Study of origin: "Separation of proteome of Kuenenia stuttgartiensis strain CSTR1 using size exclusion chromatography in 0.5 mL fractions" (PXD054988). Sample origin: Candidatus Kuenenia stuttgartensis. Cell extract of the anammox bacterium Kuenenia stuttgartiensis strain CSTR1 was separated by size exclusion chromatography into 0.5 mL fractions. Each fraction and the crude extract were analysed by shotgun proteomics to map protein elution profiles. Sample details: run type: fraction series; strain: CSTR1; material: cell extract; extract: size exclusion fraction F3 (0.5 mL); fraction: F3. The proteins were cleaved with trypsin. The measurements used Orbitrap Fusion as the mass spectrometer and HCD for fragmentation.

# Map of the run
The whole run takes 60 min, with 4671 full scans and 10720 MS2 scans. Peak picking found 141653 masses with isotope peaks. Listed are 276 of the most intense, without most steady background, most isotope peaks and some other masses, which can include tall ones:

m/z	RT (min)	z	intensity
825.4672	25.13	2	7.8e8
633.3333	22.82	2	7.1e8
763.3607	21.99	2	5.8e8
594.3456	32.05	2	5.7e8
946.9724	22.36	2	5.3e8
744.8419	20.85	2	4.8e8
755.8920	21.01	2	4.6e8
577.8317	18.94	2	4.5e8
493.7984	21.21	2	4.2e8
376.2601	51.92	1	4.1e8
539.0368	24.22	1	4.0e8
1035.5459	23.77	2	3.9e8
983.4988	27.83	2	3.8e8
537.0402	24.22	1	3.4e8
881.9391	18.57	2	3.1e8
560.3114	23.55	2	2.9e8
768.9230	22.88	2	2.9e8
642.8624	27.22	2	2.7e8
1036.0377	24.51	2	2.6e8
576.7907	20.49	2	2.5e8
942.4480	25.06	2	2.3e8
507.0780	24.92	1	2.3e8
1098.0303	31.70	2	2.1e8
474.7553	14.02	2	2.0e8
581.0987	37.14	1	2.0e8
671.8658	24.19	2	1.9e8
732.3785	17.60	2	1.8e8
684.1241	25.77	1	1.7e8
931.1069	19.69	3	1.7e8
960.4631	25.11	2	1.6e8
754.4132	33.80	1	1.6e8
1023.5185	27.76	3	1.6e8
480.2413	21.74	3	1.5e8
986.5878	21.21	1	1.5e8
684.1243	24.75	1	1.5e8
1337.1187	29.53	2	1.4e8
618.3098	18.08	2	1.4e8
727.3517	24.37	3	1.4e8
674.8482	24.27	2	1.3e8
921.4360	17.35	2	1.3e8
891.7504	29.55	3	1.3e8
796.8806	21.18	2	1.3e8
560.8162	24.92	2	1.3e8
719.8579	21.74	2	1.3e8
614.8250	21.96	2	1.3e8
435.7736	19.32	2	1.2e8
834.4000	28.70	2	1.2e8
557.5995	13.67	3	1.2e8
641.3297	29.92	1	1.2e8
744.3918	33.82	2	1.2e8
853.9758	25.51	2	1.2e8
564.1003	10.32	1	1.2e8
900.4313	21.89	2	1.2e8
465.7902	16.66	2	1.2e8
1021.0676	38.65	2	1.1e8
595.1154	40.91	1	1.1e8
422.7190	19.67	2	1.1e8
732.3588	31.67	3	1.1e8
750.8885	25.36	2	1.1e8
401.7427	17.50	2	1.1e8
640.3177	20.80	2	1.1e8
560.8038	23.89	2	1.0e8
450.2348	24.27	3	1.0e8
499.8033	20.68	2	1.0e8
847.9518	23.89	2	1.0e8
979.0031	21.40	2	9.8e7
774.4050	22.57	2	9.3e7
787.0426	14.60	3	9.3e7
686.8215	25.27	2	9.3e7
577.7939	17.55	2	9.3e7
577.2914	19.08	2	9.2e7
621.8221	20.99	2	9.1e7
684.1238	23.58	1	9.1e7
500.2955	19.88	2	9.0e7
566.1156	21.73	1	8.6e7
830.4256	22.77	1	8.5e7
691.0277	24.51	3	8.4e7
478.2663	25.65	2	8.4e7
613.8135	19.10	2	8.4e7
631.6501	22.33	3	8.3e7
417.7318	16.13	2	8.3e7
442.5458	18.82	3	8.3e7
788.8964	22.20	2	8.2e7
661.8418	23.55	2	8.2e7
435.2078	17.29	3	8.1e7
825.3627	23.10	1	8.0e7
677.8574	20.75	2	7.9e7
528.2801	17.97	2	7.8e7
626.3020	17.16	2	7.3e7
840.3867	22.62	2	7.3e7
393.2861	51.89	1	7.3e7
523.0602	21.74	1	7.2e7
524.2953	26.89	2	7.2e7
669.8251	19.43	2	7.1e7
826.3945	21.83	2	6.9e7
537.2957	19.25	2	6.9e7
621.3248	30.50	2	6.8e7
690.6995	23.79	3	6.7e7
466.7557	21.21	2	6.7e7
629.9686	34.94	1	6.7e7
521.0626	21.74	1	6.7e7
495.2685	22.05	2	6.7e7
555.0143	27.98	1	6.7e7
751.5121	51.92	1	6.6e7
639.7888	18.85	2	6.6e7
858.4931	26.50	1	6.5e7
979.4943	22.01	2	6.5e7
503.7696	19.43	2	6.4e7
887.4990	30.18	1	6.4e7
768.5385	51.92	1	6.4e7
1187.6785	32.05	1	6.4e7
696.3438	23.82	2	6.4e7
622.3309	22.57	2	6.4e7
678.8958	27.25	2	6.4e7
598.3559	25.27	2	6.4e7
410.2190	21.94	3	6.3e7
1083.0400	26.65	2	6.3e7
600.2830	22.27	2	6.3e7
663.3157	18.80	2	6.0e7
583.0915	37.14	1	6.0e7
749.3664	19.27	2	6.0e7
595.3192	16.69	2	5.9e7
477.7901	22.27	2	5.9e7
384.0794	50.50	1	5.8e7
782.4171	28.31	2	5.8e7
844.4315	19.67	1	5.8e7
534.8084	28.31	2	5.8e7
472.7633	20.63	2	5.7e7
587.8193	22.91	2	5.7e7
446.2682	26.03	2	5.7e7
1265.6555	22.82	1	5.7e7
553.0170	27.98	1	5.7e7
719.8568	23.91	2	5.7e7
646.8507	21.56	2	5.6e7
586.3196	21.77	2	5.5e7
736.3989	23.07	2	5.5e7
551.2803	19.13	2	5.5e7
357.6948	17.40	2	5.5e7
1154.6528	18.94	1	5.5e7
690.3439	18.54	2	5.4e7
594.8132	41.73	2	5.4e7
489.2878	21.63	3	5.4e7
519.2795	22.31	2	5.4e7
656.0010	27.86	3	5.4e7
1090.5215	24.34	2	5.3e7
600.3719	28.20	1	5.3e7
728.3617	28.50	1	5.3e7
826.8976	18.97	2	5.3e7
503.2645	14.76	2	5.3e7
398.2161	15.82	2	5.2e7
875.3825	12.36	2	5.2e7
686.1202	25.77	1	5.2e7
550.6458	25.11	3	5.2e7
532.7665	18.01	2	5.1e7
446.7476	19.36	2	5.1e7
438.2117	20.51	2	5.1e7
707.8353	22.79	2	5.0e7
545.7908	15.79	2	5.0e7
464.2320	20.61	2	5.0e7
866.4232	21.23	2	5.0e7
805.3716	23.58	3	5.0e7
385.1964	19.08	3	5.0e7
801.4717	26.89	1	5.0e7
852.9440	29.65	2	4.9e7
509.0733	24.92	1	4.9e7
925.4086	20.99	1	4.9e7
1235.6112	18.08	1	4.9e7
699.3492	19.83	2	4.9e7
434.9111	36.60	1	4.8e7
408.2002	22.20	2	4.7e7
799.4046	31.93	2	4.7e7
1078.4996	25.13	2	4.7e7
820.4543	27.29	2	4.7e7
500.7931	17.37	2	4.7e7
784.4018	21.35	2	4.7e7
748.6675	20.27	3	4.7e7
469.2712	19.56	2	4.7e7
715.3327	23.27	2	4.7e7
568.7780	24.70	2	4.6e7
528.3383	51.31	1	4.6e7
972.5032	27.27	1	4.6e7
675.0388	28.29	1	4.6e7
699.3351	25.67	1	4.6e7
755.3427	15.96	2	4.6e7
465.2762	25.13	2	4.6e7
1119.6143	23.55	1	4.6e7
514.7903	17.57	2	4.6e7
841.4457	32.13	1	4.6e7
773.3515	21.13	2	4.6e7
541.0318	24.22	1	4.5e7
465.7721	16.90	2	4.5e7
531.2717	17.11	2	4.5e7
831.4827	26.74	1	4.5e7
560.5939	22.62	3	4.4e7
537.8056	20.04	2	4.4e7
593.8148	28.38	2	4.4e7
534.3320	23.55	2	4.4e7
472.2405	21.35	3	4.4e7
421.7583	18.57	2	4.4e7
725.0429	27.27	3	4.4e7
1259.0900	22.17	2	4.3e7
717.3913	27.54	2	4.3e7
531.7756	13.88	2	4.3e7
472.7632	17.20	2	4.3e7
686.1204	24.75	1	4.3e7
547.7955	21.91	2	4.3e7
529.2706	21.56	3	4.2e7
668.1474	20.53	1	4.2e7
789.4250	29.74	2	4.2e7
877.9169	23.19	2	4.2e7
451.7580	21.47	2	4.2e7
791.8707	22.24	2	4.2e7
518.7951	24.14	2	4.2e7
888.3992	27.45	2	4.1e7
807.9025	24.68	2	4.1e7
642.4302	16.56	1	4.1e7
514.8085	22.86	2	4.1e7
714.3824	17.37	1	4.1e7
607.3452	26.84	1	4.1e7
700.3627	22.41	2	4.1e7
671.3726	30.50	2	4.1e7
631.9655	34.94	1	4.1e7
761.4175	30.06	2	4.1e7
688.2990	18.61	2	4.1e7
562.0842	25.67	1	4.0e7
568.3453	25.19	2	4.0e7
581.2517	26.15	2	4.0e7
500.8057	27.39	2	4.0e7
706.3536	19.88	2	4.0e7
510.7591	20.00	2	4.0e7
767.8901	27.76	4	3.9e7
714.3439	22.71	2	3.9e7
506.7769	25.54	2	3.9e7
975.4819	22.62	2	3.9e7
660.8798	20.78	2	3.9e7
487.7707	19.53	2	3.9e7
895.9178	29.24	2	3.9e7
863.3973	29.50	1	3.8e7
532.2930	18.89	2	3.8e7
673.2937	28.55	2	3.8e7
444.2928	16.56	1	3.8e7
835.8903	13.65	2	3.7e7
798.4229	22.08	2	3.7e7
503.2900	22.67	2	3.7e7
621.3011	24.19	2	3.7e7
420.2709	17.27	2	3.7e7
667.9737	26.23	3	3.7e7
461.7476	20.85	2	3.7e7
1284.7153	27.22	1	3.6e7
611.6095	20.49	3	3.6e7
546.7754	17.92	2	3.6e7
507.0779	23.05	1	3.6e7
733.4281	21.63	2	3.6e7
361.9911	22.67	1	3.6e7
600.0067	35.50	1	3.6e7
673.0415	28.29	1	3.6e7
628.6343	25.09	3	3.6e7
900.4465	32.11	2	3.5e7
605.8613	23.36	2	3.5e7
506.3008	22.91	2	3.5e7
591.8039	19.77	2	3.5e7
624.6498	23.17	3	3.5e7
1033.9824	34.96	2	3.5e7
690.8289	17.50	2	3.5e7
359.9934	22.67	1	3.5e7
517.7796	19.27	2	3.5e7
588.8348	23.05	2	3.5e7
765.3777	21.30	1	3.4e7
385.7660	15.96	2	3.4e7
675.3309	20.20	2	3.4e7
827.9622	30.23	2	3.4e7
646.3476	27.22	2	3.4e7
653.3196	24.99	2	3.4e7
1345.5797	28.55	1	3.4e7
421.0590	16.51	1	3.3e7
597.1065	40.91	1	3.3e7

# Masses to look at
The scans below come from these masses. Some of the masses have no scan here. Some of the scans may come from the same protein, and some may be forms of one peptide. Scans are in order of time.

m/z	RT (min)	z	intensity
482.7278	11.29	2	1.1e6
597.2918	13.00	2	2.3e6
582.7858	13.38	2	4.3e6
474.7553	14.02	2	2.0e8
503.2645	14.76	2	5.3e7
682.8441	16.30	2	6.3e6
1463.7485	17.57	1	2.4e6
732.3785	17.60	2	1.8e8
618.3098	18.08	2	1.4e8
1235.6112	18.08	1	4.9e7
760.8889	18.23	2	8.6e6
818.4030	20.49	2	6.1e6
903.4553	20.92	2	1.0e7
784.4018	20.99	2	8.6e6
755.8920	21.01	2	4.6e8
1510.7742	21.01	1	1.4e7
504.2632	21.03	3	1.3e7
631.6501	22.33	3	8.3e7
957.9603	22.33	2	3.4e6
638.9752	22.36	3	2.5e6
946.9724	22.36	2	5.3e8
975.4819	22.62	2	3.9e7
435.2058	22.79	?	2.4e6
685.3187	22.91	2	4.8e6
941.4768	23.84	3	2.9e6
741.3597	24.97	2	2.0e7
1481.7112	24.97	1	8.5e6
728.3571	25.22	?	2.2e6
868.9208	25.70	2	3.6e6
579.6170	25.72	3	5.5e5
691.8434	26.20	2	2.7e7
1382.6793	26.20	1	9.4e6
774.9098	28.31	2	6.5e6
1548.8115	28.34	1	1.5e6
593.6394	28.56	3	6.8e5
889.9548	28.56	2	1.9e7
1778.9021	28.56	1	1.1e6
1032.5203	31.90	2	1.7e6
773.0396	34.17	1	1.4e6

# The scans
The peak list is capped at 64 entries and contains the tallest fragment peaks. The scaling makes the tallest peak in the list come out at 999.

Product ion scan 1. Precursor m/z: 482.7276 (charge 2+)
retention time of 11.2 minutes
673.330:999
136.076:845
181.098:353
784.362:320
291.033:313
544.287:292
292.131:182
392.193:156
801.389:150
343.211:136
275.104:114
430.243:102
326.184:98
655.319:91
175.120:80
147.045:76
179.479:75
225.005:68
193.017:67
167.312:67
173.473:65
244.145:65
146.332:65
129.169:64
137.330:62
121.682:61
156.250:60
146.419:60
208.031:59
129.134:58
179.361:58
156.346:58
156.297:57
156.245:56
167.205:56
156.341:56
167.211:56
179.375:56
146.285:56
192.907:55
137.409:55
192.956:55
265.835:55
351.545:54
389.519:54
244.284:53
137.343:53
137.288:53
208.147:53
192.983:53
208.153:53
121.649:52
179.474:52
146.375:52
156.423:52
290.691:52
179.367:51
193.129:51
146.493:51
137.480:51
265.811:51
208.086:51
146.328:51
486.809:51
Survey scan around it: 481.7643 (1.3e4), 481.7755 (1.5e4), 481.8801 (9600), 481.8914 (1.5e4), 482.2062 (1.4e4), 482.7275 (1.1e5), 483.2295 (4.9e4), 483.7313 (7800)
Peptide call: YQENSPAR
Conf.: 99%
Assigned peaks: Y immonium (136.076), y1 (175.120), b2-NH3 (275.104), b2 (292.131), y3-NH3 (326.184), y3 (343.211), y7-H2O^2+ (392.193), y4 (430.243), y5 (544.287), y6-H2O (655.319), y6 (673.330), y7-NH3 (784.362), y7 (801.389)

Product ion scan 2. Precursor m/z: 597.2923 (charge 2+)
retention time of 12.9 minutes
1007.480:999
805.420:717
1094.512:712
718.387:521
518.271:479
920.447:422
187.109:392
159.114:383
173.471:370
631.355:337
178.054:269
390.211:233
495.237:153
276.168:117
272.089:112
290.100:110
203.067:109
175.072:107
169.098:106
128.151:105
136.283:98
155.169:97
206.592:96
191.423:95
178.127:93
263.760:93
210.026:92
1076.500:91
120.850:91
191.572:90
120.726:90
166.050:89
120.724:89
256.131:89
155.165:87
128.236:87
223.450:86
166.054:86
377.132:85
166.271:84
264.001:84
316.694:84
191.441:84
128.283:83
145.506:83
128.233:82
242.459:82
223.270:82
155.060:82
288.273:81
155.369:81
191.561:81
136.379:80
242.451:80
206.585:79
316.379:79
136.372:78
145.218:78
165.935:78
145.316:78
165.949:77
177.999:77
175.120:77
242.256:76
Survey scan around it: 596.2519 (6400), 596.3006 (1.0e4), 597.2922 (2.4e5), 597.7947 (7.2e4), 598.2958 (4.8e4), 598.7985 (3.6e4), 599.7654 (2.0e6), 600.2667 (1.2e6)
Peptide call: VSSDSSLQNTR
Conf.: 99%
Assigned peaks: a2 (159.114), b2-H2O (169.098), int SS (175.072), y1 (175.120), b2 (187.109), int SD (203.067), b3-H2O (256.131), int SSD-H2O (272.089), y2 (276.168), int SSD (290.100), int SSDS (377.132), y3 (390.211), y9-H2O^2+ (495.237), y4 (518.271), y5 (631.355), y6 (718.387), y7 (805.420), y8 (920.447), y9 (1007.480), y10-H2O (1076.500), y10 (1094.512)

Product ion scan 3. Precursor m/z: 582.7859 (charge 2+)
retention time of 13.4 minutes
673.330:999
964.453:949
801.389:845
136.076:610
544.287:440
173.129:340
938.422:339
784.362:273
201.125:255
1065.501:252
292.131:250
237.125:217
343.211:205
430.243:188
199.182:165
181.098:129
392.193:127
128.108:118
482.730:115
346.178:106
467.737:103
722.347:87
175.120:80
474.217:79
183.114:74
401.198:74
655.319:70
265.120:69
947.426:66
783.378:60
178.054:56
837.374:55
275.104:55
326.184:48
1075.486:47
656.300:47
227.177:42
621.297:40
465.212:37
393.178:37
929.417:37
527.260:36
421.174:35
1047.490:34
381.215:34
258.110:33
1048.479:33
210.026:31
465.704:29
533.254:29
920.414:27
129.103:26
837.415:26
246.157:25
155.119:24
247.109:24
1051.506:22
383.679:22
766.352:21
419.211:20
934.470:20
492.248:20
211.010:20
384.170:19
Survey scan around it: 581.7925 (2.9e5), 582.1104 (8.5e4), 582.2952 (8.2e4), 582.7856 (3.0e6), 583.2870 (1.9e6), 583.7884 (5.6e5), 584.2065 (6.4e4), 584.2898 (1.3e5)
Compared with scan 1, this peptide measures about 200.12 Da heavier. Recurring here: scan 1's y1, y3, y4, y5, y6 and y7. Shifted by that mass: scan 1's b2 to 492.248 (b4 here).
Peptide call: VTYQENSPAR
Conf.: 99%
Assigned peaks: Y immonium (136.076), a2 (173.129), y1 (175.120), b2-H2O (183.114), b2 (201.125), int TY-CO (237.125), y2 (246.157), int TY-H2O (247.109), int QE (258.110), int TY (265.120), int YQ (292.131), y3-NH3 (326.184), y3 (343.211), b3-H2O (346.178), y7-H2O^2+ (392.193), int TYQ (393.178), y7^2+ (401.198), int YQE (421.174), y4 (430.243), y8-NH3^2+ (474.217), y8^2+ (482.730), b4 (492.248), y5-NH3 (527.260), y9^2+ (533.254), y5 (544.287), b5 (621.297), y6-H2O (655.319), y6-NH3 (656.300), y6 (673.330), y7-H2O (783.378), y7-NH3 (784.362), y7 (801.389), y8-NH3 (947.426), y8 (964.453), y9-H2O (1047.490), y9-NH3 (1048.479), y9 (1065.501)

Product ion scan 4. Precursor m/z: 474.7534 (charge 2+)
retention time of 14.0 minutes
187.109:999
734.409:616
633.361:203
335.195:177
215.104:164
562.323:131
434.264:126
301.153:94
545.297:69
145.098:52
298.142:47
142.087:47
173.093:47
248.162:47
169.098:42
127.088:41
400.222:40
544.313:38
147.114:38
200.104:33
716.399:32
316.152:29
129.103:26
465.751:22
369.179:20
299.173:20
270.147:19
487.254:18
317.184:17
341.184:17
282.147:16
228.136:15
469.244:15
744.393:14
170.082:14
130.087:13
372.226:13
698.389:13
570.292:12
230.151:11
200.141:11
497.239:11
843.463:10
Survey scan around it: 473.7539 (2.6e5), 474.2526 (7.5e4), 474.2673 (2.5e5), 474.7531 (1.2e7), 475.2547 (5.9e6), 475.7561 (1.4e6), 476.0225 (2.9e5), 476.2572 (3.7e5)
Peptide call: DVTAQVSTK
Conf.: 99%
Assigned peaks: y1-H2O (129.103), y1-NH3 (130.087), int TA-CO (145.098), y1 (147.114), int TA (173.093), a2 (187.109), int AQ (200.104), int QV-CO (200.141), b2 (215.104), int QV (228.136), y2-H2O (230.151), y2 (248.162), b3-H2O (298.142), int AQV (299.173), int TAQ (301.153), b3 (316.152), y6^2+ (317.184), y3 (335.195), b4-H2O (369.179), int VTAQ (400.222), y4 (434.264), precursor-H2O^2+ (465.751), b5-H2O (497.239), y5-H2O (544.313), y5-NH3 (545.297), y5 (562.323), y6 (633.361), y7-H2O (716.399), y7 (734.409)

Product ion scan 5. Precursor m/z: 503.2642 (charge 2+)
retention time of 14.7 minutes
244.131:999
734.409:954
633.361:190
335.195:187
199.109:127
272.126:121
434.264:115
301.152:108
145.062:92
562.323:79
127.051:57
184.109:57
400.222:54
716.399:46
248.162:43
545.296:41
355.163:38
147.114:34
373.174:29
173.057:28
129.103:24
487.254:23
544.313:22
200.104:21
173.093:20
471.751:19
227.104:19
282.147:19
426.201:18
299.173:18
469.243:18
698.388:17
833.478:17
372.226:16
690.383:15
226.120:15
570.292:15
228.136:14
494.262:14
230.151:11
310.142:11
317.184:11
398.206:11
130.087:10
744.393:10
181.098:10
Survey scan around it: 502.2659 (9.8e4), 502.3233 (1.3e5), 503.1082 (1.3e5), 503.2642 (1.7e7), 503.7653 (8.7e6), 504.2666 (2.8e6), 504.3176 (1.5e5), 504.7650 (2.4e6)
Against scan 4, this peptide measures about 57.02 Da heavier. The peaks in common include that scan's y1, y2, y3, y4, y5, y6, y6^2+ and y7. Moved by the same mass: scan 4's b2 to 272.126, b3 to 373.174.
Peptide call: [Carbamidomethyl]-DVTAQVSTK
Conf.: 80%
Alternatives: D[Carbamidomethyl]VTAQVSTK (5%)
The doubt is over which residue is modified.
Assigned peaks under the best match: y1-H2O (129.103), y1-NH3 (130.087), a1 (145.062), y1 (147.114), b1 (173.057), int TA (173.093), int AQ (200.104), int QV (228.136), y2-H2O (230.151), a2 (244.131), y2 (248.162), b2 (272.126), int AQV (299.173), int TAQ (301.152), y6^2+ (317.184), y3 (335.195), b3-H2O (355.163), b3 (373.174), int VTAQ (400.222), b4-H2O (426.201), y4 (434.264), precursor-H2O^2+ (494.262), y5-H2O (544.313), y5-NH3 (545.296), y5 (562.323), y6 (633.361), y7-H2O (716.399), y7 (734.409), y8 (833.478)

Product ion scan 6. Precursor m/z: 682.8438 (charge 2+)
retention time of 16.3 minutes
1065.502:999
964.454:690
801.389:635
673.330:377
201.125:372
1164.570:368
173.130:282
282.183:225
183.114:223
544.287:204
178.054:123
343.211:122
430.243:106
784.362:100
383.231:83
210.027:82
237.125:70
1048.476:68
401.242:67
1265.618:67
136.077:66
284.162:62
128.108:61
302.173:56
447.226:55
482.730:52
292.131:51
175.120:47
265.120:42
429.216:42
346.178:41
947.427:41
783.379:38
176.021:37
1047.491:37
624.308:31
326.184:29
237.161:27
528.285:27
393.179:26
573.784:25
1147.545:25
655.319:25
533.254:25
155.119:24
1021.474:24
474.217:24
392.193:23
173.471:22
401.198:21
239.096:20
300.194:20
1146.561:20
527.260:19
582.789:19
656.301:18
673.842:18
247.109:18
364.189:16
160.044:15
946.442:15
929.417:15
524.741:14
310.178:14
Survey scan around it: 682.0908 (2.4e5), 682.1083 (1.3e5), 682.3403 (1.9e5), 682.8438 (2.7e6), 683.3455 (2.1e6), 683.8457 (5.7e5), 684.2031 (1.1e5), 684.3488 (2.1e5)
Compared with scan 3, this peptide measures about 200.12 Da heavier. Shared peaks include scan 3's y5, y6, y7, y7^2+, y8, y8^2+, y9 and y9^2+.
Peptide call: VTVTYQENSPAR
Conf.: 99%
Assigned peaks: Y immonium (136.077), a2 (173.130), y1 (175.120), b2-H2O (183.114), b2 (201.125), int TY-CO (237.125), int TY-H2O (247.109), int TY (265.120), b3-H2O (282.183), int TVT-H2O (284.162), int YQ (292.131), b3 (300.194), int TVT (302.173), y3-NH3 (326.184), y3 (343.211), int VTY-H2O (346.178), int VTY (364.189), b4-H2O (383.231), y7-H2O^2+ (392.193), int TYQ (393.179), y7^2+ (401.198), b4 (401.242), y4 (430.243), y8-NH3^2+ (474.217), y8^2+ (482.730), y9-NH3^2+ (524.741), y5-NH3 (527.260), y9^2+ (533.254), y5 (544.287), y10-H2O^2+ (573.784), y10^2+ (582.789), y11-H2O^2+ (624.308), y6-H2O (655.319), y6-NH3 (656.301), y6 (673.330), precursor-H2O^2+ (673.842), y7-H2O (783.379), y7-NH3 (784.362), y7 (801.389), y8-H2O (946.442), y8-NH3 (947.427), y8 (964.454), y9-H2O (1047.491), y9-NH3 (1048.476), y9 (1065.502), y10-H2O (1146.561), y10-NH3 (1147.545), y10 (1164.570), y11 (1265.618)

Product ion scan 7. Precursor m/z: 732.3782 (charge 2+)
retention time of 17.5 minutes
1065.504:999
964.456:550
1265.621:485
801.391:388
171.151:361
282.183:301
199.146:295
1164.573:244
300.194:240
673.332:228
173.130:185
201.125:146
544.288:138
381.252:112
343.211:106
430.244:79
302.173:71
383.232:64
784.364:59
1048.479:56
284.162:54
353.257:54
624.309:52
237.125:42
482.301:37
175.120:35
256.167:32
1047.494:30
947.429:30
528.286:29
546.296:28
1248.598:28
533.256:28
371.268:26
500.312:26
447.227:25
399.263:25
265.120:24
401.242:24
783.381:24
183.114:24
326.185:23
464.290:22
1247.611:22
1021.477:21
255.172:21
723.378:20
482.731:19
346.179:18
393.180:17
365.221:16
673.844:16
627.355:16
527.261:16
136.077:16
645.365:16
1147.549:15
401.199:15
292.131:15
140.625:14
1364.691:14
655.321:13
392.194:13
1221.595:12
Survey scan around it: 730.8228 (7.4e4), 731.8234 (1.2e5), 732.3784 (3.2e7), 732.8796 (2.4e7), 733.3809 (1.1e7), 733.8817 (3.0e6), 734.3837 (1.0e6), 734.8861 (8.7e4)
Compared with scan 6, this peptide measures about 99.07 Da heavier. The peaks in common include that scan's y7, y7^2+, y8, y8^2+, y9, y9^2+, y10 and y11. Shifted by that mass: that scan's b2 to 300.194 (b3 here), b3 to 399.263 (b4 here), b4 to 500.312 (b5 here).
Peptide call: VVTVTYQENSPAR
Conf.: 99%
Assigned peaks: Y immonium (136.077), a2 (171.151), int VT-CO (173.130), y1 (175.120), int VT-H2O (183.114), b2 (199.146), int VT (201.125), int TY-CO (237.125), int TY (265.120), b3-H2O (282.183), int TVT-H2O (284.162), int YQ (292.131), b3 (300.194), int TVT (302.173), y3-NH3 (326.185), y3 (343.211), a4 (371.268), b4-H2O (381.252), y7-H2O^2+ (392.194), int TYQ (393.180), b4 (399.263), y7^2+ (401.199), int VTVT (401.242), y4 (430.244), b5-H2O (482.301), y8^2+ (482.731), b5 (500.312), y5-NH3 (527.261), y9^2+ (533.256), y5 (544.288), y11-H2O^2+ (624.309), b6-H2O (645.365), y6-H2O (655.321), y6 (673.332), y12-H2O^2+ (673.844), precursor-H2O^2+ (723.378), y7-H2O (783.381), y7-NH3 (784.364), y7 (801.391), y8-NH3 (947.429), y8 (964.456), y9-H2O (1047.494), y9-NH3 (1048.479), y9 (1065.504), y10-NH3 (1147.549), y10 (1164.573), y11-H2O (1247.611), y11-NH3 (1248.598), y11 (1265.621), y12 (1364.691)

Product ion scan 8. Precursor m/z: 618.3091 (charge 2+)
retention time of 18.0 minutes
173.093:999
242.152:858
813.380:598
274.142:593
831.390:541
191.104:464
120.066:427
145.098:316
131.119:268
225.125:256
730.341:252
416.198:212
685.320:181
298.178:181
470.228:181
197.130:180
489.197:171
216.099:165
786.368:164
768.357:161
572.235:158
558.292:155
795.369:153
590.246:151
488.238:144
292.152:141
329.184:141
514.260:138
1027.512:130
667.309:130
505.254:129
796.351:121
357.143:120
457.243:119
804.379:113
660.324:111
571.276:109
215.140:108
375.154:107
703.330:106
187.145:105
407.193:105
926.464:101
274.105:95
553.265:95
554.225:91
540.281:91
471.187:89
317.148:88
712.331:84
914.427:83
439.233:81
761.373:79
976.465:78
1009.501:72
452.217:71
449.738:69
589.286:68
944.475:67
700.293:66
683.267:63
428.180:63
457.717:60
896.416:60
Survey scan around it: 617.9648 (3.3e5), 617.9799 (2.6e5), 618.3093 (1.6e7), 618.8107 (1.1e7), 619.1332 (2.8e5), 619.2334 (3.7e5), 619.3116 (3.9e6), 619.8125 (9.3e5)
Peptide call: IQSQTGDTITAT
Conf.: 99%
Assigned peaks: y1 (120.066), y2-H2O (173.093), int TI-CO (187.145), y2 (191.104), int TI-H2O (197.130), int TI (215.140), int QS (216.099), b2-NH3 (225.125), b2 (242.152), int TGD (274.105), y3-H2O (274.142), y3 (292.152), int SQT (317.148), b3 (329.184), int TGDT (375.154), b4-H2O (439.233), b4 (457.243), b5-H2O (540.281), b5 (558.292), y7-H2O (660.324), b7-H2O (712.331), b7 (730.341), y8-H2O (761.373), b8-H2O (813.380), b8 (831.390), b9-H2O (926.464), b9 (944.475), y10-H2O (976.465), b10-H2O (1027.512)

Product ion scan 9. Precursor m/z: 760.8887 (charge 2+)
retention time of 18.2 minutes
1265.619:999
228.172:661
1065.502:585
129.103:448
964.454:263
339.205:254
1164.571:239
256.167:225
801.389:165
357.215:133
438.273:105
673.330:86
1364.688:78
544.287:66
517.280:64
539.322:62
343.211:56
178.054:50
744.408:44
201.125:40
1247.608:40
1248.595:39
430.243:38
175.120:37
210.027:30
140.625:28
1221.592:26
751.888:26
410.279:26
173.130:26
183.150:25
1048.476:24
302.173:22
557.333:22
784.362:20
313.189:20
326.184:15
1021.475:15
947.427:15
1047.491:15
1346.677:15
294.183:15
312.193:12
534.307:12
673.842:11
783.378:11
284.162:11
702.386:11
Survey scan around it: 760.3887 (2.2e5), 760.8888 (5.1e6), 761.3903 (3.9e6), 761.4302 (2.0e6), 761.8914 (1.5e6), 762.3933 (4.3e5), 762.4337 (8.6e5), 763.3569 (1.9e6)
Compared with scan 7, the neutral mass is about 57.02 Da heavier. The peaks in common include that scan's y5, y6, y7, y8, y9, y10, y11 and y12. Moved by the same mass: scan 7's b2 to 256.167 (b3 here), b3 to 357.215 (b4 here), b5 to 557.333 (b6 here).
Peptide call: GVVTVTYQENSPAR
Conf.: 99%
Assigned peaks: a2 (129.103), int VT-CO (173.130), y1 (175.120), int VT (201.125), a3 (228.172), b3 (256.167), int TVT-H2O (284.162), int TVT (302.173), y3-NH3 (326.184), b4-H2O (339.205), y3 (343.211), b4 (357.215), y4 (430.243), b5-H2O (438.273), b6-H2O (539.322), y5 (544.287), b6 (557.333), y6 (673.330), y12-H2O^2+ (673.842), b7-H2O (702.386), precursor-H2O^2+ (751.888), y7-H2O (783.378), y7-NH3 (784.362), y7 (801.389), y8-NH3 (947.427), y8 (964.454), y9-H2O (1047.491), y9-NH3 (1048.476), y9 (1065.502), y10 (1164.571), y11-H2O (1247.608), y11-NH3 (1248.595), y11 (1265.619), b13 (1346.677), y12 (1364.688)

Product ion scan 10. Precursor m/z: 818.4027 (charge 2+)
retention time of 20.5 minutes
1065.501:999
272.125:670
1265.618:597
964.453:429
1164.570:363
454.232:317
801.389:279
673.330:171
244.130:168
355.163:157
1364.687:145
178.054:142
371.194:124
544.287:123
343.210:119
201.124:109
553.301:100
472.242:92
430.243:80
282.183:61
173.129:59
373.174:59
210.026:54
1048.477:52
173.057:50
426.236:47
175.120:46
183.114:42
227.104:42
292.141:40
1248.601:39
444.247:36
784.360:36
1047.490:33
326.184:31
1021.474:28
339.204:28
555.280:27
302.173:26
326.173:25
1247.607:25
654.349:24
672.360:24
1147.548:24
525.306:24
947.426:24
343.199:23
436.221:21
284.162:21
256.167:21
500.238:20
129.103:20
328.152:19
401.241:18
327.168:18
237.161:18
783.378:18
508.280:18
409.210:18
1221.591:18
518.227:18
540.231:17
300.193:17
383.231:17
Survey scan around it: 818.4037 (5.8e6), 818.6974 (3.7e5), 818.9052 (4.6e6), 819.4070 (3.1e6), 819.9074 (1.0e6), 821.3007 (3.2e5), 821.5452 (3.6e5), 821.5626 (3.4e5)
Relative to scan 9, this peptide measures about 115.03 Da heavier. The peaks in common include that scan's y5, y6, y7, y8, y9, y10, y11 and y12. Shifted by that mass: that scan's b3 to 371.194 (b4 here), b4 to 472.242 (b5 here), b6 to 672.360 (b7 here).
Peptide call: DGVVTVTYQENSPAR
Conf.: 99%
Assigned peaks: b2 (173.057), int VT-CO (173.129), y1 (175.120), int VT-H2O (183.114), int VT (201.124), a3 (244.130), int GVV (256.167), b3 (272.125), int VVT-H2O (282.183), int TVT-H2O (284.162), int VVT (300.193), int TVT (302.173), y3-NH3 (326.184), a4 (343.199), y3 (343.210), b4 (371.194), int VTVT (401.241), y4 (430.243), a5 (444.247), b5-H2O (454.232), b5 (472.242), y5 (544.287), b6-H2O (553.301), b7-H2O (654.349), b7 (672.360), y6 (673.330), y7-H2O (783.378), y7-NH3 (784.360), y7 (801.389), y8-NH3 (947.426), y8 (964.453), y9-H2O (1047.490), y9-NH3 (1048.477), y9 (1065.501), y10-NH3 (1147.548), y10 (1164.570), y11-H2O (1247.607), y11-NH3 (1248.601), y11 (1265.618), y12 (1364.687)

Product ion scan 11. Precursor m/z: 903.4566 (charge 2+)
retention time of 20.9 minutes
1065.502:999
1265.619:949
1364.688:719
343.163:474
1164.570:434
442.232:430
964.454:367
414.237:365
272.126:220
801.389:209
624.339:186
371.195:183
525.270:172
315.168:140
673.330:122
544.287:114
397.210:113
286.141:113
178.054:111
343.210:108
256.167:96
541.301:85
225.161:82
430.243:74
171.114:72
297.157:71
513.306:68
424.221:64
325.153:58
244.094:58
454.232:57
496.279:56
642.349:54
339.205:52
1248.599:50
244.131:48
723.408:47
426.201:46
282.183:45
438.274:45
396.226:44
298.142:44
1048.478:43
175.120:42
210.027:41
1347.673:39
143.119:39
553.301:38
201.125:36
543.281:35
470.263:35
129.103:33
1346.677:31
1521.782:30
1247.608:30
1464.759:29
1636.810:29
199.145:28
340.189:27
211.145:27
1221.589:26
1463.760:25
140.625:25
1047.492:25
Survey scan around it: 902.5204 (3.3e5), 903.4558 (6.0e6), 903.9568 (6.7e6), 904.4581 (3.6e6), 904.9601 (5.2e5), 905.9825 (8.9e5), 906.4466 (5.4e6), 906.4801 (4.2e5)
Against scan 10, this peptide measures about 170.11 Da heavier. Shared peaks include scan 10's y5, y6, y7, y8, y9, y10, y11 and y12. Shifted by that mass: scan 10's b2 to 343.163 (b4 here), b3 to 442.232 (b5 here), b4 to 541.301 (b6 here), b5 to 642.349 (b7 here).
Peptide call: VADGVVTVTYQENSPAR
Conf.: 99%
Assigned peaks: a2 (143.119), b2 (171.114), y1 (175.120), int VV (199.145), int VT (201.125), int EN (244.094), int GVV (256.167), int DGV (272.126), b3 (286.141), a4 (315.168), b4-H2O (325.153), b4 (343.163), y3 (343.210), int DGVV (371.195), a5 (414.237), b5-H2O (424.221), y4 (430.243), b5 (442.232), a6 (513.306), b6 (541.301), y5 (544.287), b7-H2O (624.339), b7 (642.349), y6 (673.330), b8-H2O (723.408), y7 (801.389), y8 (964.454), y9-H2O (1047.492), y9-NH3 (1048.478), y9 (1065.502), y10 (1164.570), y11-H2O (1247.608), y11-NH3 (1248.599), y11 (1265.619), y12-H2O (1346.677), y12-NH3 (1347.673), y12 (1364.688), y13 (1463.760), y13 13C (1464.759)

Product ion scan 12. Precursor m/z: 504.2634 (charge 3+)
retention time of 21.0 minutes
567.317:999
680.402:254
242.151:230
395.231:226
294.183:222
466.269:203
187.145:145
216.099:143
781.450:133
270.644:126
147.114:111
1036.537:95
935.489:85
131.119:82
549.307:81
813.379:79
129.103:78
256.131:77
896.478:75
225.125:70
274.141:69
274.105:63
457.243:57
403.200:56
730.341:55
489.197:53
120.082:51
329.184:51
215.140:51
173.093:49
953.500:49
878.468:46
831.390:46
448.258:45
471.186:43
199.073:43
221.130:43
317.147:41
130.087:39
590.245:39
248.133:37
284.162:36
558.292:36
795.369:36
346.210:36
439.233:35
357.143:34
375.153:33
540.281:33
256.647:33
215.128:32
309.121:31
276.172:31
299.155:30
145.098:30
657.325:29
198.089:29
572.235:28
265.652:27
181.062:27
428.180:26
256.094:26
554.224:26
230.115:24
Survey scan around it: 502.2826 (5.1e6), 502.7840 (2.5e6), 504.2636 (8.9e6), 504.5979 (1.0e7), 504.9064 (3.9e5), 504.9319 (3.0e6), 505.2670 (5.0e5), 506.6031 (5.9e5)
Relative to scan 8, the neutral mass is about 275.16 Da heavier. Shared peaks include scan 8's b2, b3, b4, b5, b7 and b8. Moved by the same mass: scan 8's y1 to 395.231 (y3 here), y2 to 466.269 (y4 here), y3 to 567.317 (y5 here).
Peptide call: IQSQTGDTITATFK
Conf.: 99%
Assigned peaks: F immonium (120.082), y1-H2O (129.103), y1-NH3 (130.087), int TA-CO (145.098), y1 (147.114), int TA (173.093), int TI-CO (187.145), int QS-H2O (198.089), int TI (215.140), int QS (216.099), b2-NH3 (225.125), int QT (230.115), b2 (242.151), int TGD-H2O (256.094), int TAT-H2O (256.131), int TGD (274.105), int TAT (274.141), y2-H2O (276.172), y5^2+ (284.162), y2 (294.183), int SQT (317.147), b3 (329.184), int TGDT (375.153), y3 (395.231), b4-H2O (439.233), y4-H2O (448.258), b4 (457.243), y4 (466.269), b5-H2O (540.281), y5-H2O (549.307), b5 (558.292), y5 (567.317), y6 (680.402), b7 (730.341), y7 (781.450), b8-H2O (813.379), b8 (831.390), y8-H2O (878.468), y8 (896.478), y9-H2O (935.489), y9 (953.500), y10-H2O (1036.537)

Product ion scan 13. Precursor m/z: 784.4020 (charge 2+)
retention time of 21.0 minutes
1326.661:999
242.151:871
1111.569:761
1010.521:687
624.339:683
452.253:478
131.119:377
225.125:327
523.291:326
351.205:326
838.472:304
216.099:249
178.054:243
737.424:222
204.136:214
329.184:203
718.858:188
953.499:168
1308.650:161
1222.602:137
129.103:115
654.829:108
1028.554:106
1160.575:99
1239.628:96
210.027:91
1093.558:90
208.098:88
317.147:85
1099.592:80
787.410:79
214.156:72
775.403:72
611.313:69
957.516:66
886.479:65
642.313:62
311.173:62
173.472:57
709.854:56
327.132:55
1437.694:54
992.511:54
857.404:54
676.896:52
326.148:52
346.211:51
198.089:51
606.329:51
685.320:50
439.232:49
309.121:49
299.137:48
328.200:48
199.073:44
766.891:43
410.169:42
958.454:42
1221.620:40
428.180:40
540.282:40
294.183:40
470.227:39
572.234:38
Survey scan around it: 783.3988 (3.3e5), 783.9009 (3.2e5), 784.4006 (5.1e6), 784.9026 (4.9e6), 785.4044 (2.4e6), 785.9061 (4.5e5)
Peptide call: no reliable match

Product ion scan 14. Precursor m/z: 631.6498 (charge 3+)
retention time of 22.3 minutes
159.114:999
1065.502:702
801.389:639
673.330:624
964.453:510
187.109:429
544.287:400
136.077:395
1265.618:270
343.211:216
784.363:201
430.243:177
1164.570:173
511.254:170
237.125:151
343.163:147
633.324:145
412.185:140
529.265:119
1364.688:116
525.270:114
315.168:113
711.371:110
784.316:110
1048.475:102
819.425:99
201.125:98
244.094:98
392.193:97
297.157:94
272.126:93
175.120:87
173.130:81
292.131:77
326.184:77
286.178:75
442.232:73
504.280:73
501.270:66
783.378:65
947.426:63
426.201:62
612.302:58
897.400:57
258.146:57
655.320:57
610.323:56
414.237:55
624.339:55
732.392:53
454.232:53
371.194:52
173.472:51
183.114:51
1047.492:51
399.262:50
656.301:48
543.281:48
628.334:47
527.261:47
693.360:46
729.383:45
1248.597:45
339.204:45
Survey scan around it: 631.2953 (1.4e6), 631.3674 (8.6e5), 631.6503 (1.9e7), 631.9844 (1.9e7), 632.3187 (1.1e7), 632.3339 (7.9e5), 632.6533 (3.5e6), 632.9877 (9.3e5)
Relative to scan 11, this peptide measures about 87.03 Da heavier. Recurring here: that scan's y5, y6, y7, y8, y9, y10, y11 and y12. Moved by the same mass: that scan's b2 to 258.146 (b3 here), b5 to 529.265 (b6 here), b6 to 628.334 (b7 here), b7 to 729.383 (b8 here).
Peptide call: SVADGVVTVTYQENSPAR
Conf.: 99%
Assigned peaks: Y immonium (136.077), a2 (159.114), int VT-CO (173.130), y1 (175.120), int VT-H2O (183.114), b2 (187.109), int VT (201.125), int EN (244.094), b3 (258.146), int DGV (272.126), int YQ (292.131), y3-NH3 (326.184), int VADG (343.163), y3 (343.211), int DGVV (371.194), y7-H2O^2+ (392.193), int VVTV (399.262), b5-H2O (412.185), y4 (430.243), a6 (501.270), b6-H2O (511.254), y5-NH3 (527.261), b6 (529.265), y5 (544.287), b7-H2O (610.323), b7 (628.334), y6-H2O (655.320), y6-NH3 (656.301), y6 (673.330), b8-H2O (711.371), b8 (729.383), y7-H2O (783.378), y7-NH3 (784.363), y7 (801.389), y8-NH3 (947.426), y8 (964.453), y9-H2O (1047.492), y9-NH3 (1048.475), y9 (1065.502), y10 (1164.570), y11-NH3 (1248.597), y11 (1265.618), y12 (1364.688)

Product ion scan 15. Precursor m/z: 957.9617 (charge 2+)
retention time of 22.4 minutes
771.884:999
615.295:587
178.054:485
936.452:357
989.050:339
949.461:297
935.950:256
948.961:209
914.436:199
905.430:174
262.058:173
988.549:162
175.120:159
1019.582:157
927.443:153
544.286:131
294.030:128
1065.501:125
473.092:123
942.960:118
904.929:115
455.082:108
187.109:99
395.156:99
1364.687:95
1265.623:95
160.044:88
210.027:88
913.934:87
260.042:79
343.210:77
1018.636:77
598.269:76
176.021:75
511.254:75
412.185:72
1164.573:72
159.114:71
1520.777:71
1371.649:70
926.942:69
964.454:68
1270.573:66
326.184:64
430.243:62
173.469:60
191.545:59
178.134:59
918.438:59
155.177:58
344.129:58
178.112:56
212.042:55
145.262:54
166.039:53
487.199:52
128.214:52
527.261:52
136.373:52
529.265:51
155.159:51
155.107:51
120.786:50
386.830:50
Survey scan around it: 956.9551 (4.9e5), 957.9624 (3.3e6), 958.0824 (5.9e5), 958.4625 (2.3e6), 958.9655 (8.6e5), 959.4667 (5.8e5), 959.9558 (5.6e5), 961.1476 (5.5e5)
Relative to scan 14, this peptide measures about 21.98 Da heavier. The peaks in common include that scan's y3, y4, y5, y8, y9, y10, y11 and y12.
Peptide call: SVADGVVTVTYQENSPAR and a sodium ion in place of a proton (+21.982 Da), position not fixed by the fragments
Conf.: 90%
Assigned peaks: a2 (159.114), y1 (175.120), b2 (187.109), y3-NH3 (326.184), y3 (343.210), b4 (395.156), y4 (430.243), y5-NH3 (527.261), y5 (544.286), precursor-H2O^2+ (948.961), precursor-NH3^2+ (949.461), y8 (964.454), y9 (1065.501), y10 (1164.573), y11 (1265.623), y12 (1364.687), b13 (1371.649), y14 (1520.777)

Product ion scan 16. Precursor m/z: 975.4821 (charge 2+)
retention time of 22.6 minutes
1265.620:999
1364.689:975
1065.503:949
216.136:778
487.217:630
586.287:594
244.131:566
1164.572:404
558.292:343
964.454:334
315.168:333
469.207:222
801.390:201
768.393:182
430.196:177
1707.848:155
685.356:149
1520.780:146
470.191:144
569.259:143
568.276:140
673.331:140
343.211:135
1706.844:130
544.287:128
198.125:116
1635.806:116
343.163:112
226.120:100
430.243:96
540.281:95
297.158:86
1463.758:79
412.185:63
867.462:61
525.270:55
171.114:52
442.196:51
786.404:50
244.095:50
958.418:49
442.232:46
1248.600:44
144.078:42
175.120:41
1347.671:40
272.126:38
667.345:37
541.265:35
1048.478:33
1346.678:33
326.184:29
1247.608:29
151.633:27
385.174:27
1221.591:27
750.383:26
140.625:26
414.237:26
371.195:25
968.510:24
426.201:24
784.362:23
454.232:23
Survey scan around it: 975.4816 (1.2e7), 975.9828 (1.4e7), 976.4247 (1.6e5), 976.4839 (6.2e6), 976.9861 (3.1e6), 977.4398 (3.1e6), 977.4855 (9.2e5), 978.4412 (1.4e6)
Peptide call: none found

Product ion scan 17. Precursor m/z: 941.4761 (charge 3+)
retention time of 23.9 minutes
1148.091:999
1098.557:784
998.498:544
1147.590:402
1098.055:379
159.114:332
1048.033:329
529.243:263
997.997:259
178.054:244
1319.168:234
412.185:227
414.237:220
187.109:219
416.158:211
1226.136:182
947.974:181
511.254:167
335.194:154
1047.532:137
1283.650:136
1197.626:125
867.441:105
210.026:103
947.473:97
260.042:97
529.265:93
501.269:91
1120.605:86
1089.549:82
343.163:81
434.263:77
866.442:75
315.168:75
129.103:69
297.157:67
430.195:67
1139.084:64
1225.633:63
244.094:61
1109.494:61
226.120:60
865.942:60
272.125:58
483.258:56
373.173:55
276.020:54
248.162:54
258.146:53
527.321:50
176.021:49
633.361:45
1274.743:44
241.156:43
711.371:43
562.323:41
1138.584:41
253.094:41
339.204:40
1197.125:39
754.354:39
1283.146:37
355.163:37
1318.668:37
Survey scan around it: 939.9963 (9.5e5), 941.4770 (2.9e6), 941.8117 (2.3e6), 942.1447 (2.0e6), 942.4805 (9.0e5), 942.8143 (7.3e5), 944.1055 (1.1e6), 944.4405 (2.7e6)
Relative to scan 14, the neutral mass is about 929.48 Da heavier. The peaks in common include scan 14's b2, b3 and b6.
Peptide call: SVADGVVTVTYQENSPARDVTAQVSTK
Conf.: 99%
Assigned peaks: y1-H2O (129.103), a2 (159.114), b2 (187.109), int ADG (244.094), y2 (248.162), b3 (258.146), int DGV (272.125), int QVS-H2O (297.157), int QVS (315.168), y3 (335.194), int VADG (343.163), b4-H2O (355.163), b4 (373.173), b5-H2O (412.185), b5 (430.195), y4 (434.263), a6 (501.269), b6-H2O (511.254), b6 (529.265), y5 (562.323), y6 (633.361), b8-H2O (711.371), y16^2+ (865.942), y16^2+ 13C (866.442), y17^2+ (947.473), y17^2+ 13C (947.974), y18^2+ (997.997), y18^2+ 13C (998.498), y19^2+ (1047.532), y19^2+ 13C (1048.033), y20-NH3^2+ (1089.549), y20^2+ (1098.055), y20^2+ 13C (1098.557), y21-H2O^2+ (1138.584), y21-NH3^2+ (1139.084), y21^2+ (1147.590), y21^2+ 13C (1148.091), y22^2+ (1197.125), y23^2+ (1225.633), y24^2+ (1283.146), y25^2+ (1318.668)

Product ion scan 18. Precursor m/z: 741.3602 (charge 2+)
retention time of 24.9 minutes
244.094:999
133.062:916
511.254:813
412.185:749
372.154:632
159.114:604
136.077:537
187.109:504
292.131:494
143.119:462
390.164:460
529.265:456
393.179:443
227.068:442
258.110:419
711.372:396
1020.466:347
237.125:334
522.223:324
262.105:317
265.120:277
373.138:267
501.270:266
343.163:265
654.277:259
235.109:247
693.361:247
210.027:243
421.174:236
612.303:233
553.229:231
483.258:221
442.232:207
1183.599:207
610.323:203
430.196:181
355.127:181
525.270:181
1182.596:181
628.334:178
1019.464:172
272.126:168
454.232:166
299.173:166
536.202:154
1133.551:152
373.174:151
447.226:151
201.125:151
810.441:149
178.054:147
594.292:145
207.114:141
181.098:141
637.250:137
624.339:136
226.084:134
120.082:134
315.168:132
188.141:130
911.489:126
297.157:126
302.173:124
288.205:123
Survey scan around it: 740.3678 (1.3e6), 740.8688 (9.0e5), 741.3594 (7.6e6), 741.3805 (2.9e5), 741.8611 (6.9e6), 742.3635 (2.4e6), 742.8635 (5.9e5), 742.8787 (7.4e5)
Relative to scan 14, the neutral mass is about 411.22 Da lighter. Shared peaks include scan 14's b2, b6 and b7. Shifted by that mass: scan 14's y5 to 133.062 (y1 here), y6 to 262.105 (y2 here), y7 to 390.164 (y3 here), y8 to 553.229 (y4 here), y9 to 654.277 (y5 here).
Peptide call: SVADGVVTVTYQEN
Conf.: 99%
Assigned peaks: y1 (133.062), Y immonium (136.077), a2 (159.114), b2 (187.109), int VT (201.125), int TY-CO (237.125), y2-H2O (244.094), int QE (258.110), y2 (262.105), int TY (265.120), int DGV (272.126), int YQ (292.131), int TVT (302.173), int VADG (343.163), y3-H2O (372.154), y3-NH3 (373.138), b4 (373.174), y3 (390.164), int TYQ (393.179), b5-H2O (412.185), int YQE (421.174), b5 (430.196), a6 (501.270), b6-H2O (511.254), int TYQE (522.223), b6 (529.265), y4-NH3 (536.202), y4 (553.229), b7-H2O (610.323), b7 (628.334), y5-NH3 (637.250), y5 (654.277), b8-H2O (711.372), b9-H2O (810.441), b10-H2O (911.489)

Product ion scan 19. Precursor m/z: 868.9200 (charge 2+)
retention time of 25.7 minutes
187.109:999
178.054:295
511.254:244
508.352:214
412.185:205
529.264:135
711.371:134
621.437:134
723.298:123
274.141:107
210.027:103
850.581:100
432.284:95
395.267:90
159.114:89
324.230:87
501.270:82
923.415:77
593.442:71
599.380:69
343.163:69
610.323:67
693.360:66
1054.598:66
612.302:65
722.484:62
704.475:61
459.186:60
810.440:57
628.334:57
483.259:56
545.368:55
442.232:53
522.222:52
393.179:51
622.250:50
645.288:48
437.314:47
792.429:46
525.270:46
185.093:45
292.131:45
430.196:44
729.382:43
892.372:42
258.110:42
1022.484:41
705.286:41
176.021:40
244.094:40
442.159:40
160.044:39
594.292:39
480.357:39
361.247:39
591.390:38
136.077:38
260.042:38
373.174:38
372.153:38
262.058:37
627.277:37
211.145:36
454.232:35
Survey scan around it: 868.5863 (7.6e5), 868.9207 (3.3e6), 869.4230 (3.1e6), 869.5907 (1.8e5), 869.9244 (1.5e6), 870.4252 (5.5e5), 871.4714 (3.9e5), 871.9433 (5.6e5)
Compared with scan 14, this peptide measures about 156.10 Da lighter. The peaks in common include that scan's b2, b6, b7 and b8. Moved by the same mass: scan 14's y4 to 274.141 (y3 here), y7 to 645.288 (y6 here).
Peptide call: SVADGVVTVTYQENSPA
Conf.: 99%
Assigned peaks: Y immonium (136.077), a2 (159.114), int SP (185.093), b2 (187.109), int EN (244.094), int QE (258.110), y3 (274.141), int YQ (292.131), int VADG (343.163), int QEN (372.153), b4 (373.174), int TYQ (393.179), b5-H2O (412.185), b5 (430.196), int QENS (459.186), a6 (501.270), b6-H2O (511.254), int TYQE (522.222), b6 (529.264), b7-H2O (610.323), y6-H2O (627.277), b7 (628.334), y6 (645.288), b8-H2O (711.371), b8 (729.382), b9-H2O (810.440), y8-NH3 (892.372)

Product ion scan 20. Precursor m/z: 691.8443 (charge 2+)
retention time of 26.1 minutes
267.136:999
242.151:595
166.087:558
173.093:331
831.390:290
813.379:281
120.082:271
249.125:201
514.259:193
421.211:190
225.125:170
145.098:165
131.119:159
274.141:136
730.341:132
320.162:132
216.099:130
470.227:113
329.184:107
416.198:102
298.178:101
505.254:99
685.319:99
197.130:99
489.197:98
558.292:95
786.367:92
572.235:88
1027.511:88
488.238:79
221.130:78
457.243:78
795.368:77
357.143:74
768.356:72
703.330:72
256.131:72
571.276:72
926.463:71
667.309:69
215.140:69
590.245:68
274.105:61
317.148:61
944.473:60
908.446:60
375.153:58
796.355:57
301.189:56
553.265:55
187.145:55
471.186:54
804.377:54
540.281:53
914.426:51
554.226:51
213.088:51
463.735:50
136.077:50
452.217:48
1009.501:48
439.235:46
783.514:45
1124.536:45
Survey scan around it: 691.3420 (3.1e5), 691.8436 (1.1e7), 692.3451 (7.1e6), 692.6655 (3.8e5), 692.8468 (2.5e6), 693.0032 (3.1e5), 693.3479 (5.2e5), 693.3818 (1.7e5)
Compared with scan 12, this peptide measures about 128.09 Da lighter. The peaks in common include that scan's b2, b3, b4, b5, b7 and b8. Shifted by that mass: scan 12's y2 to 166.087 (y1 here), y3 to 267.136 (y2 here).
Peptide call: IQSQTGDTITATF
Conf.: 99%
Assigned peaks: F immonium (120.082), int TA-CO (145.098), y1 (166.087), int TA (173.093), int TI-CO (187.145), int TI-H2O (197.130), int TI (215.140), int QS (216.099), b2-NH3 (225.125), b2 (242.151), y2-H2O (249.125), int TAT-H2O (256.131), y2 (267.136), int TGD (274.105), int TAT (274.141), a3 (301.189), int SQT (317.148), y3-H2O (320.162), b3 (329.184), int TGDT (375.153), y4-H2O (421.211), b4-H2O (439.235), b4 (457.243), b5-H2O (540.281), b5 (558.292), b7 (730.341), b8-H2O (813.379), b8 (831.390), y9-H2O (908.446), b9 (944.473), b10-H2O (1027.511)

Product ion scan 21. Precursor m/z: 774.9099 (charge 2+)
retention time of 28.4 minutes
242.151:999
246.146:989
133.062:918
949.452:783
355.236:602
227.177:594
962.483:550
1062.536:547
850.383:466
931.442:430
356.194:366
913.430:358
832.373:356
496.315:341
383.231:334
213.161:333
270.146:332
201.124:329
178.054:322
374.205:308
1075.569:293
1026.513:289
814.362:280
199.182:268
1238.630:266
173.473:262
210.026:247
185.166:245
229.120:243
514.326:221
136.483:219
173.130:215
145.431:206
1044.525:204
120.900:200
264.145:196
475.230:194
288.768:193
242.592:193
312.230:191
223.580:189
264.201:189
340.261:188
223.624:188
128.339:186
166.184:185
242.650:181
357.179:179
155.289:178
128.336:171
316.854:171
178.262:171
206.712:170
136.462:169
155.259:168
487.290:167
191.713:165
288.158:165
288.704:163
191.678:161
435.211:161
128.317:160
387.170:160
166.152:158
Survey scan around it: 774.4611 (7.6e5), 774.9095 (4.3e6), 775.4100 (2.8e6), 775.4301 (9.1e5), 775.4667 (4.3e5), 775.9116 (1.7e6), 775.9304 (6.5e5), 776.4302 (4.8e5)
Peptide call: VTSTTDSTGVILQLN
Conf.: 99%
Assigned peaks: y1 (133.062), a2 (173.130), b2 (201.124), y2-NH3 (229.120), y2 (246.146), b3-H2O (270.146), b3 (288.158), int ILQ (355.236), y3-H2O (356.194), y3-NH3 (357.179), y3 (374.205), y4 (487.290), b9-H2O (832.373), b9 (850.383), b10-H2O (931.442), b10 (949.452), b11-H2O (1044.525), b11 (1062.536)

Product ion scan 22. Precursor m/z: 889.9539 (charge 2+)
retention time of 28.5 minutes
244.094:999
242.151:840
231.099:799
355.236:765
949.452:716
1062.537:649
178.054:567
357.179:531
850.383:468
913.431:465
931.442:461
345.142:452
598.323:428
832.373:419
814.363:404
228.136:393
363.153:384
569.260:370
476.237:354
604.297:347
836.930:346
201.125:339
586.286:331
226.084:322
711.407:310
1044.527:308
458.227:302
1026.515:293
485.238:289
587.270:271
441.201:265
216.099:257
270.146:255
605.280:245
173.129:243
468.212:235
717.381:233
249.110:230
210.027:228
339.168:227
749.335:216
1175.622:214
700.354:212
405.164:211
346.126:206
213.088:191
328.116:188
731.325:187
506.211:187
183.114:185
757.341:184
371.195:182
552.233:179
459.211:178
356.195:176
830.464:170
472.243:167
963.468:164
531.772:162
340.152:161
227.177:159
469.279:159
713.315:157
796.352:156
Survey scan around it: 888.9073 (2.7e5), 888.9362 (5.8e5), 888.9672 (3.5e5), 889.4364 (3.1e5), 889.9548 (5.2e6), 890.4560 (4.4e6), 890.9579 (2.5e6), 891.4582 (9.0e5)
Compared with scan 21, the neutral mass is about 230.09 Da heavier. Shared peaks include that scan's b2, b9, b10 and b11. Moved by the same mass: scan 21's y1 to 363.153 (y3 here), y2 to 476.237 (y4 here), y3 to 604.297 (y5 here), y4 to 717.381 (y6 here).
Peptide call: VTSTTDSTGVILQLNET
Conf.: 98%
Assigned peaks: a2 (173.129), b2-H2O (183.114), b2 (201.125), int NE-CO (216.099), int NE-H2O (226.084), int IL (227.177), int LN (228.136), y2-H2O (231.099), int LQ (242.151), int NE (244.094), y2 (249.110), b3-H2O (270.146), int LNE-H2O (339.168), y3-H2O (345.142), y3-NH3 (346.126), int ILQ (355.236), int QLN (356.195), int LNE (357.179), y3 (363.153), b4-H2O (371.195), int STTD (405.164), y4-H2O (458.227), y4-NH3 (459.211), int LQLN (469.279), b5-H2O (472.243), y4 (476.237), int QLNE (485.238), y5-H2O (586.286), b6-H2O (587.270), y5 (604.297), b6 (605.280), y6-NH3 (700.354), y6 (717.381), y7 (830.464), b9-H2O (832.373), b9 (850.383), b10-H2O (931.442), b10 (949.452), b11-H2O (1044.527), b11 (1062.537), b12 (1175.622)

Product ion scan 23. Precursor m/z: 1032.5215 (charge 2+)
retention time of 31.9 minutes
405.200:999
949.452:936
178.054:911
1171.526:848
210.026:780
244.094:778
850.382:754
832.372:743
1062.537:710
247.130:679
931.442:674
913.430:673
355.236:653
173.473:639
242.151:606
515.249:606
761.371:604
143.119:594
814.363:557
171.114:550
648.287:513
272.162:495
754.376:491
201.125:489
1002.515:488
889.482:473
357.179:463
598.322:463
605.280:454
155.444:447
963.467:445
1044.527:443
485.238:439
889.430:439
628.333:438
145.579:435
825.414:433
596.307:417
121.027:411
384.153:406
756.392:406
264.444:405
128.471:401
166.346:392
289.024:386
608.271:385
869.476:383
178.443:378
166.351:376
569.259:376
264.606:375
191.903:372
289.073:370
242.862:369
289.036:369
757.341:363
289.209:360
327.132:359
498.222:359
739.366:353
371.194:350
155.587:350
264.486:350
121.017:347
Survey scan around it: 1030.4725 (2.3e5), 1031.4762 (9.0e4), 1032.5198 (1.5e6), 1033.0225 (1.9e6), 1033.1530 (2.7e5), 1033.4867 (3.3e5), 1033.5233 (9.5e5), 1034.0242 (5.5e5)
Relative to scan 22, the neutral mass is about 285.14 Da heavier. The peaks in common include that scan's b2, b6, b9, b10 and b11. Moved by the same mass: scan 22's y3 to 648.287 (y6 here), y4 to 761.371 (y7 here), y5 to 889.430 (y8 here), y6 to 1002.515 (y9 here).
Peptide call: VTSTTDSTGVILQLNETGLD
Conf.: 99%
Assigned peaks: b2 (201.125), y2 (247.130), int TGL (272.162), int ILQ (355.236), int LNE (357.179), b4-H2O (371.194), y4 (405.200), int QLNE (485.238), b6 (605.280), y6 (648.287), y7 (761.371), b9-H2O (832.372), b9 (850.382), y8 (889.430), b10-H2O (931.442), b10 (949.452), y9 (1002.515), b11-H2O (1044.527), b11 (1062.537)

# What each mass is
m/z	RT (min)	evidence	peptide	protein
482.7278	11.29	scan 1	YQENSPAR	S-layer protein (A0A6G7GLF5)
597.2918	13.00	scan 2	VSSDSSLQNTR	S-layer protein (A0A6G7GLF5)
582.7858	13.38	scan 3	VTYQENSPAR	S-layer protein (A0A6G7GLF5)
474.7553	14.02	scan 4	DVTAQVSTK	S-layer protein (A0A6G7GLF5)
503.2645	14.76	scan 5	[Carbamidomethyl]-DVTAQVSTK (site uncertain)	S-layer protein (A0A6G7GLF5)
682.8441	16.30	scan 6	VTVTYQENSPAR	S-layer protein (A0A6G7GLF5)
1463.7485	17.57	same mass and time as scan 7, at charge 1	VVTVTYQENSPAR	S-layer protein (A0A6G7GLF5)
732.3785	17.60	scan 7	VVTVTYQENSPAR	S-layer protein (A0A6G7GLF5)
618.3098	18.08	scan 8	IQSQTGDTITAT	S-layer protein (A0A6G7GLF5)
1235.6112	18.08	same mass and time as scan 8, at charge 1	IQSQTGDTITAT	S-layer protein (A0A6G7GLF5)
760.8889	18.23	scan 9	GVVTVTYQENSPAR	S-layer protein (A0A6G7GLF5)
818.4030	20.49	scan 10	DGVVTVTYQENSPAR	S-layer protein (A0A6G7GLF5)
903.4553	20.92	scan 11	VADGVVTVTYQENSPAR	S-layer protein (A0A6G7GLF5)
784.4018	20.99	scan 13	unknown	-
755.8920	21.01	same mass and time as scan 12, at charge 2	IQSQTGDTITATFK	S-layer protein (A0A6G7GLF5)
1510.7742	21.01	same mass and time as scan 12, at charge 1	IQSQTGDTITATFK	S-layer protein (A0A6G7GLF5)
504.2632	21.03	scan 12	IQSQTGDTITATFK	S-layer protein (A0A6G7GLF5)
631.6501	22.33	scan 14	SVADGVVTVTYQENSPAR	S-layer protein (A0A6G7GLF5)
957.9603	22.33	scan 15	SVADGVVTVTYQENSPAR plus a sodium ion in place of a proton (+21.982 Da), site not determined	S-layer protein (A0A6G7GLF5)
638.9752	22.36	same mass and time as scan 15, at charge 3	SVADGVVTVTYQENSPAR + a sodium ion in place of a proton (+21.982 Da) (site open)	S-layer protein (A0A6G7GLF5)
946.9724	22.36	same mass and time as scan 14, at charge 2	SVADGVVTVTYQENSPAR	S-layer protein (A0A6G7GLF5)
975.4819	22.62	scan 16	unknown	-
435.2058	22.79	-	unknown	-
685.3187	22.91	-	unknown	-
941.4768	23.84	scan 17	SVADGVVTVTYQENSPARDVTAQVSTK	S-layer protein (A0A6G7GLF5)
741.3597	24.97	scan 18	SVADGVVTVTYQEN	S-layer protein (A0A6G7GLF5)
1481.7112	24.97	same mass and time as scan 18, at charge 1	SVADGVVTVTYQEN	S-layer protein (A0A6G7GLF5)
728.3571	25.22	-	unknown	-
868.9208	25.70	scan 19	SVADGVVTVTYQENSPA	S-layer protein (A0A6G7GLF5)
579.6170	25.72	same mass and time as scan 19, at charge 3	SVADGVVTVTYQENSPA	S-layer protein (A0A6G7GLF5)
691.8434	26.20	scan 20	IQSQTGDTITATF	S-layer protein (A0A6G7GLF5)
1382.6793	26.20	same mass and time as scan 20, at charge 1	IQSQTGDTITATF	S-layer protein (A0A6G7GLF5)
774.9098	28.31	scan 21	VTSTTDSTGVILQLN	S-layer protein (A0A6G7GLF5)
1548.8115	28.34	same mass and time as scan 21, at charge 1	VTSTTDSTGVILQLN	S-layer protein (A0A6G7GLF5)
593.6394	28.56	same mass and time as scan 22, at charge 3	VTSTTDSTGVILQLNET	S-layer protein (A0A6G7GLF5)
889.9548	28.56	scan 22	VTSTTDSTGVILQLNET	S-layer protein (A0A6G7GLF5)
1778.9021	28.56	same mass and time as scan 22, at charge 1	VTSTTDSTGVILQLNET	S-layer protein (A0A6G7GLF5)
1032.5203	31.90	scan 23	VTSTTDSTGVILQLNETGLD	S-layer protein (A0A6G7GLF5)
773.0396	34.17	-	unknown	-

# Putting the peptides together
- Scans 1, 2, 3, 4, 5, 6, 7, 8, 9, 10, 11, 12, 14, 15, 17, 18, 19, 20, 21, 22 and 23: 19 peptides of S-layer protein (KsCSTR_09970, A0A6G7GLF5, Kuenenia stuttgartiensis). These scans cover residues 1108-1134, 1177-1196 and 1206-1230 of its 1563 residues.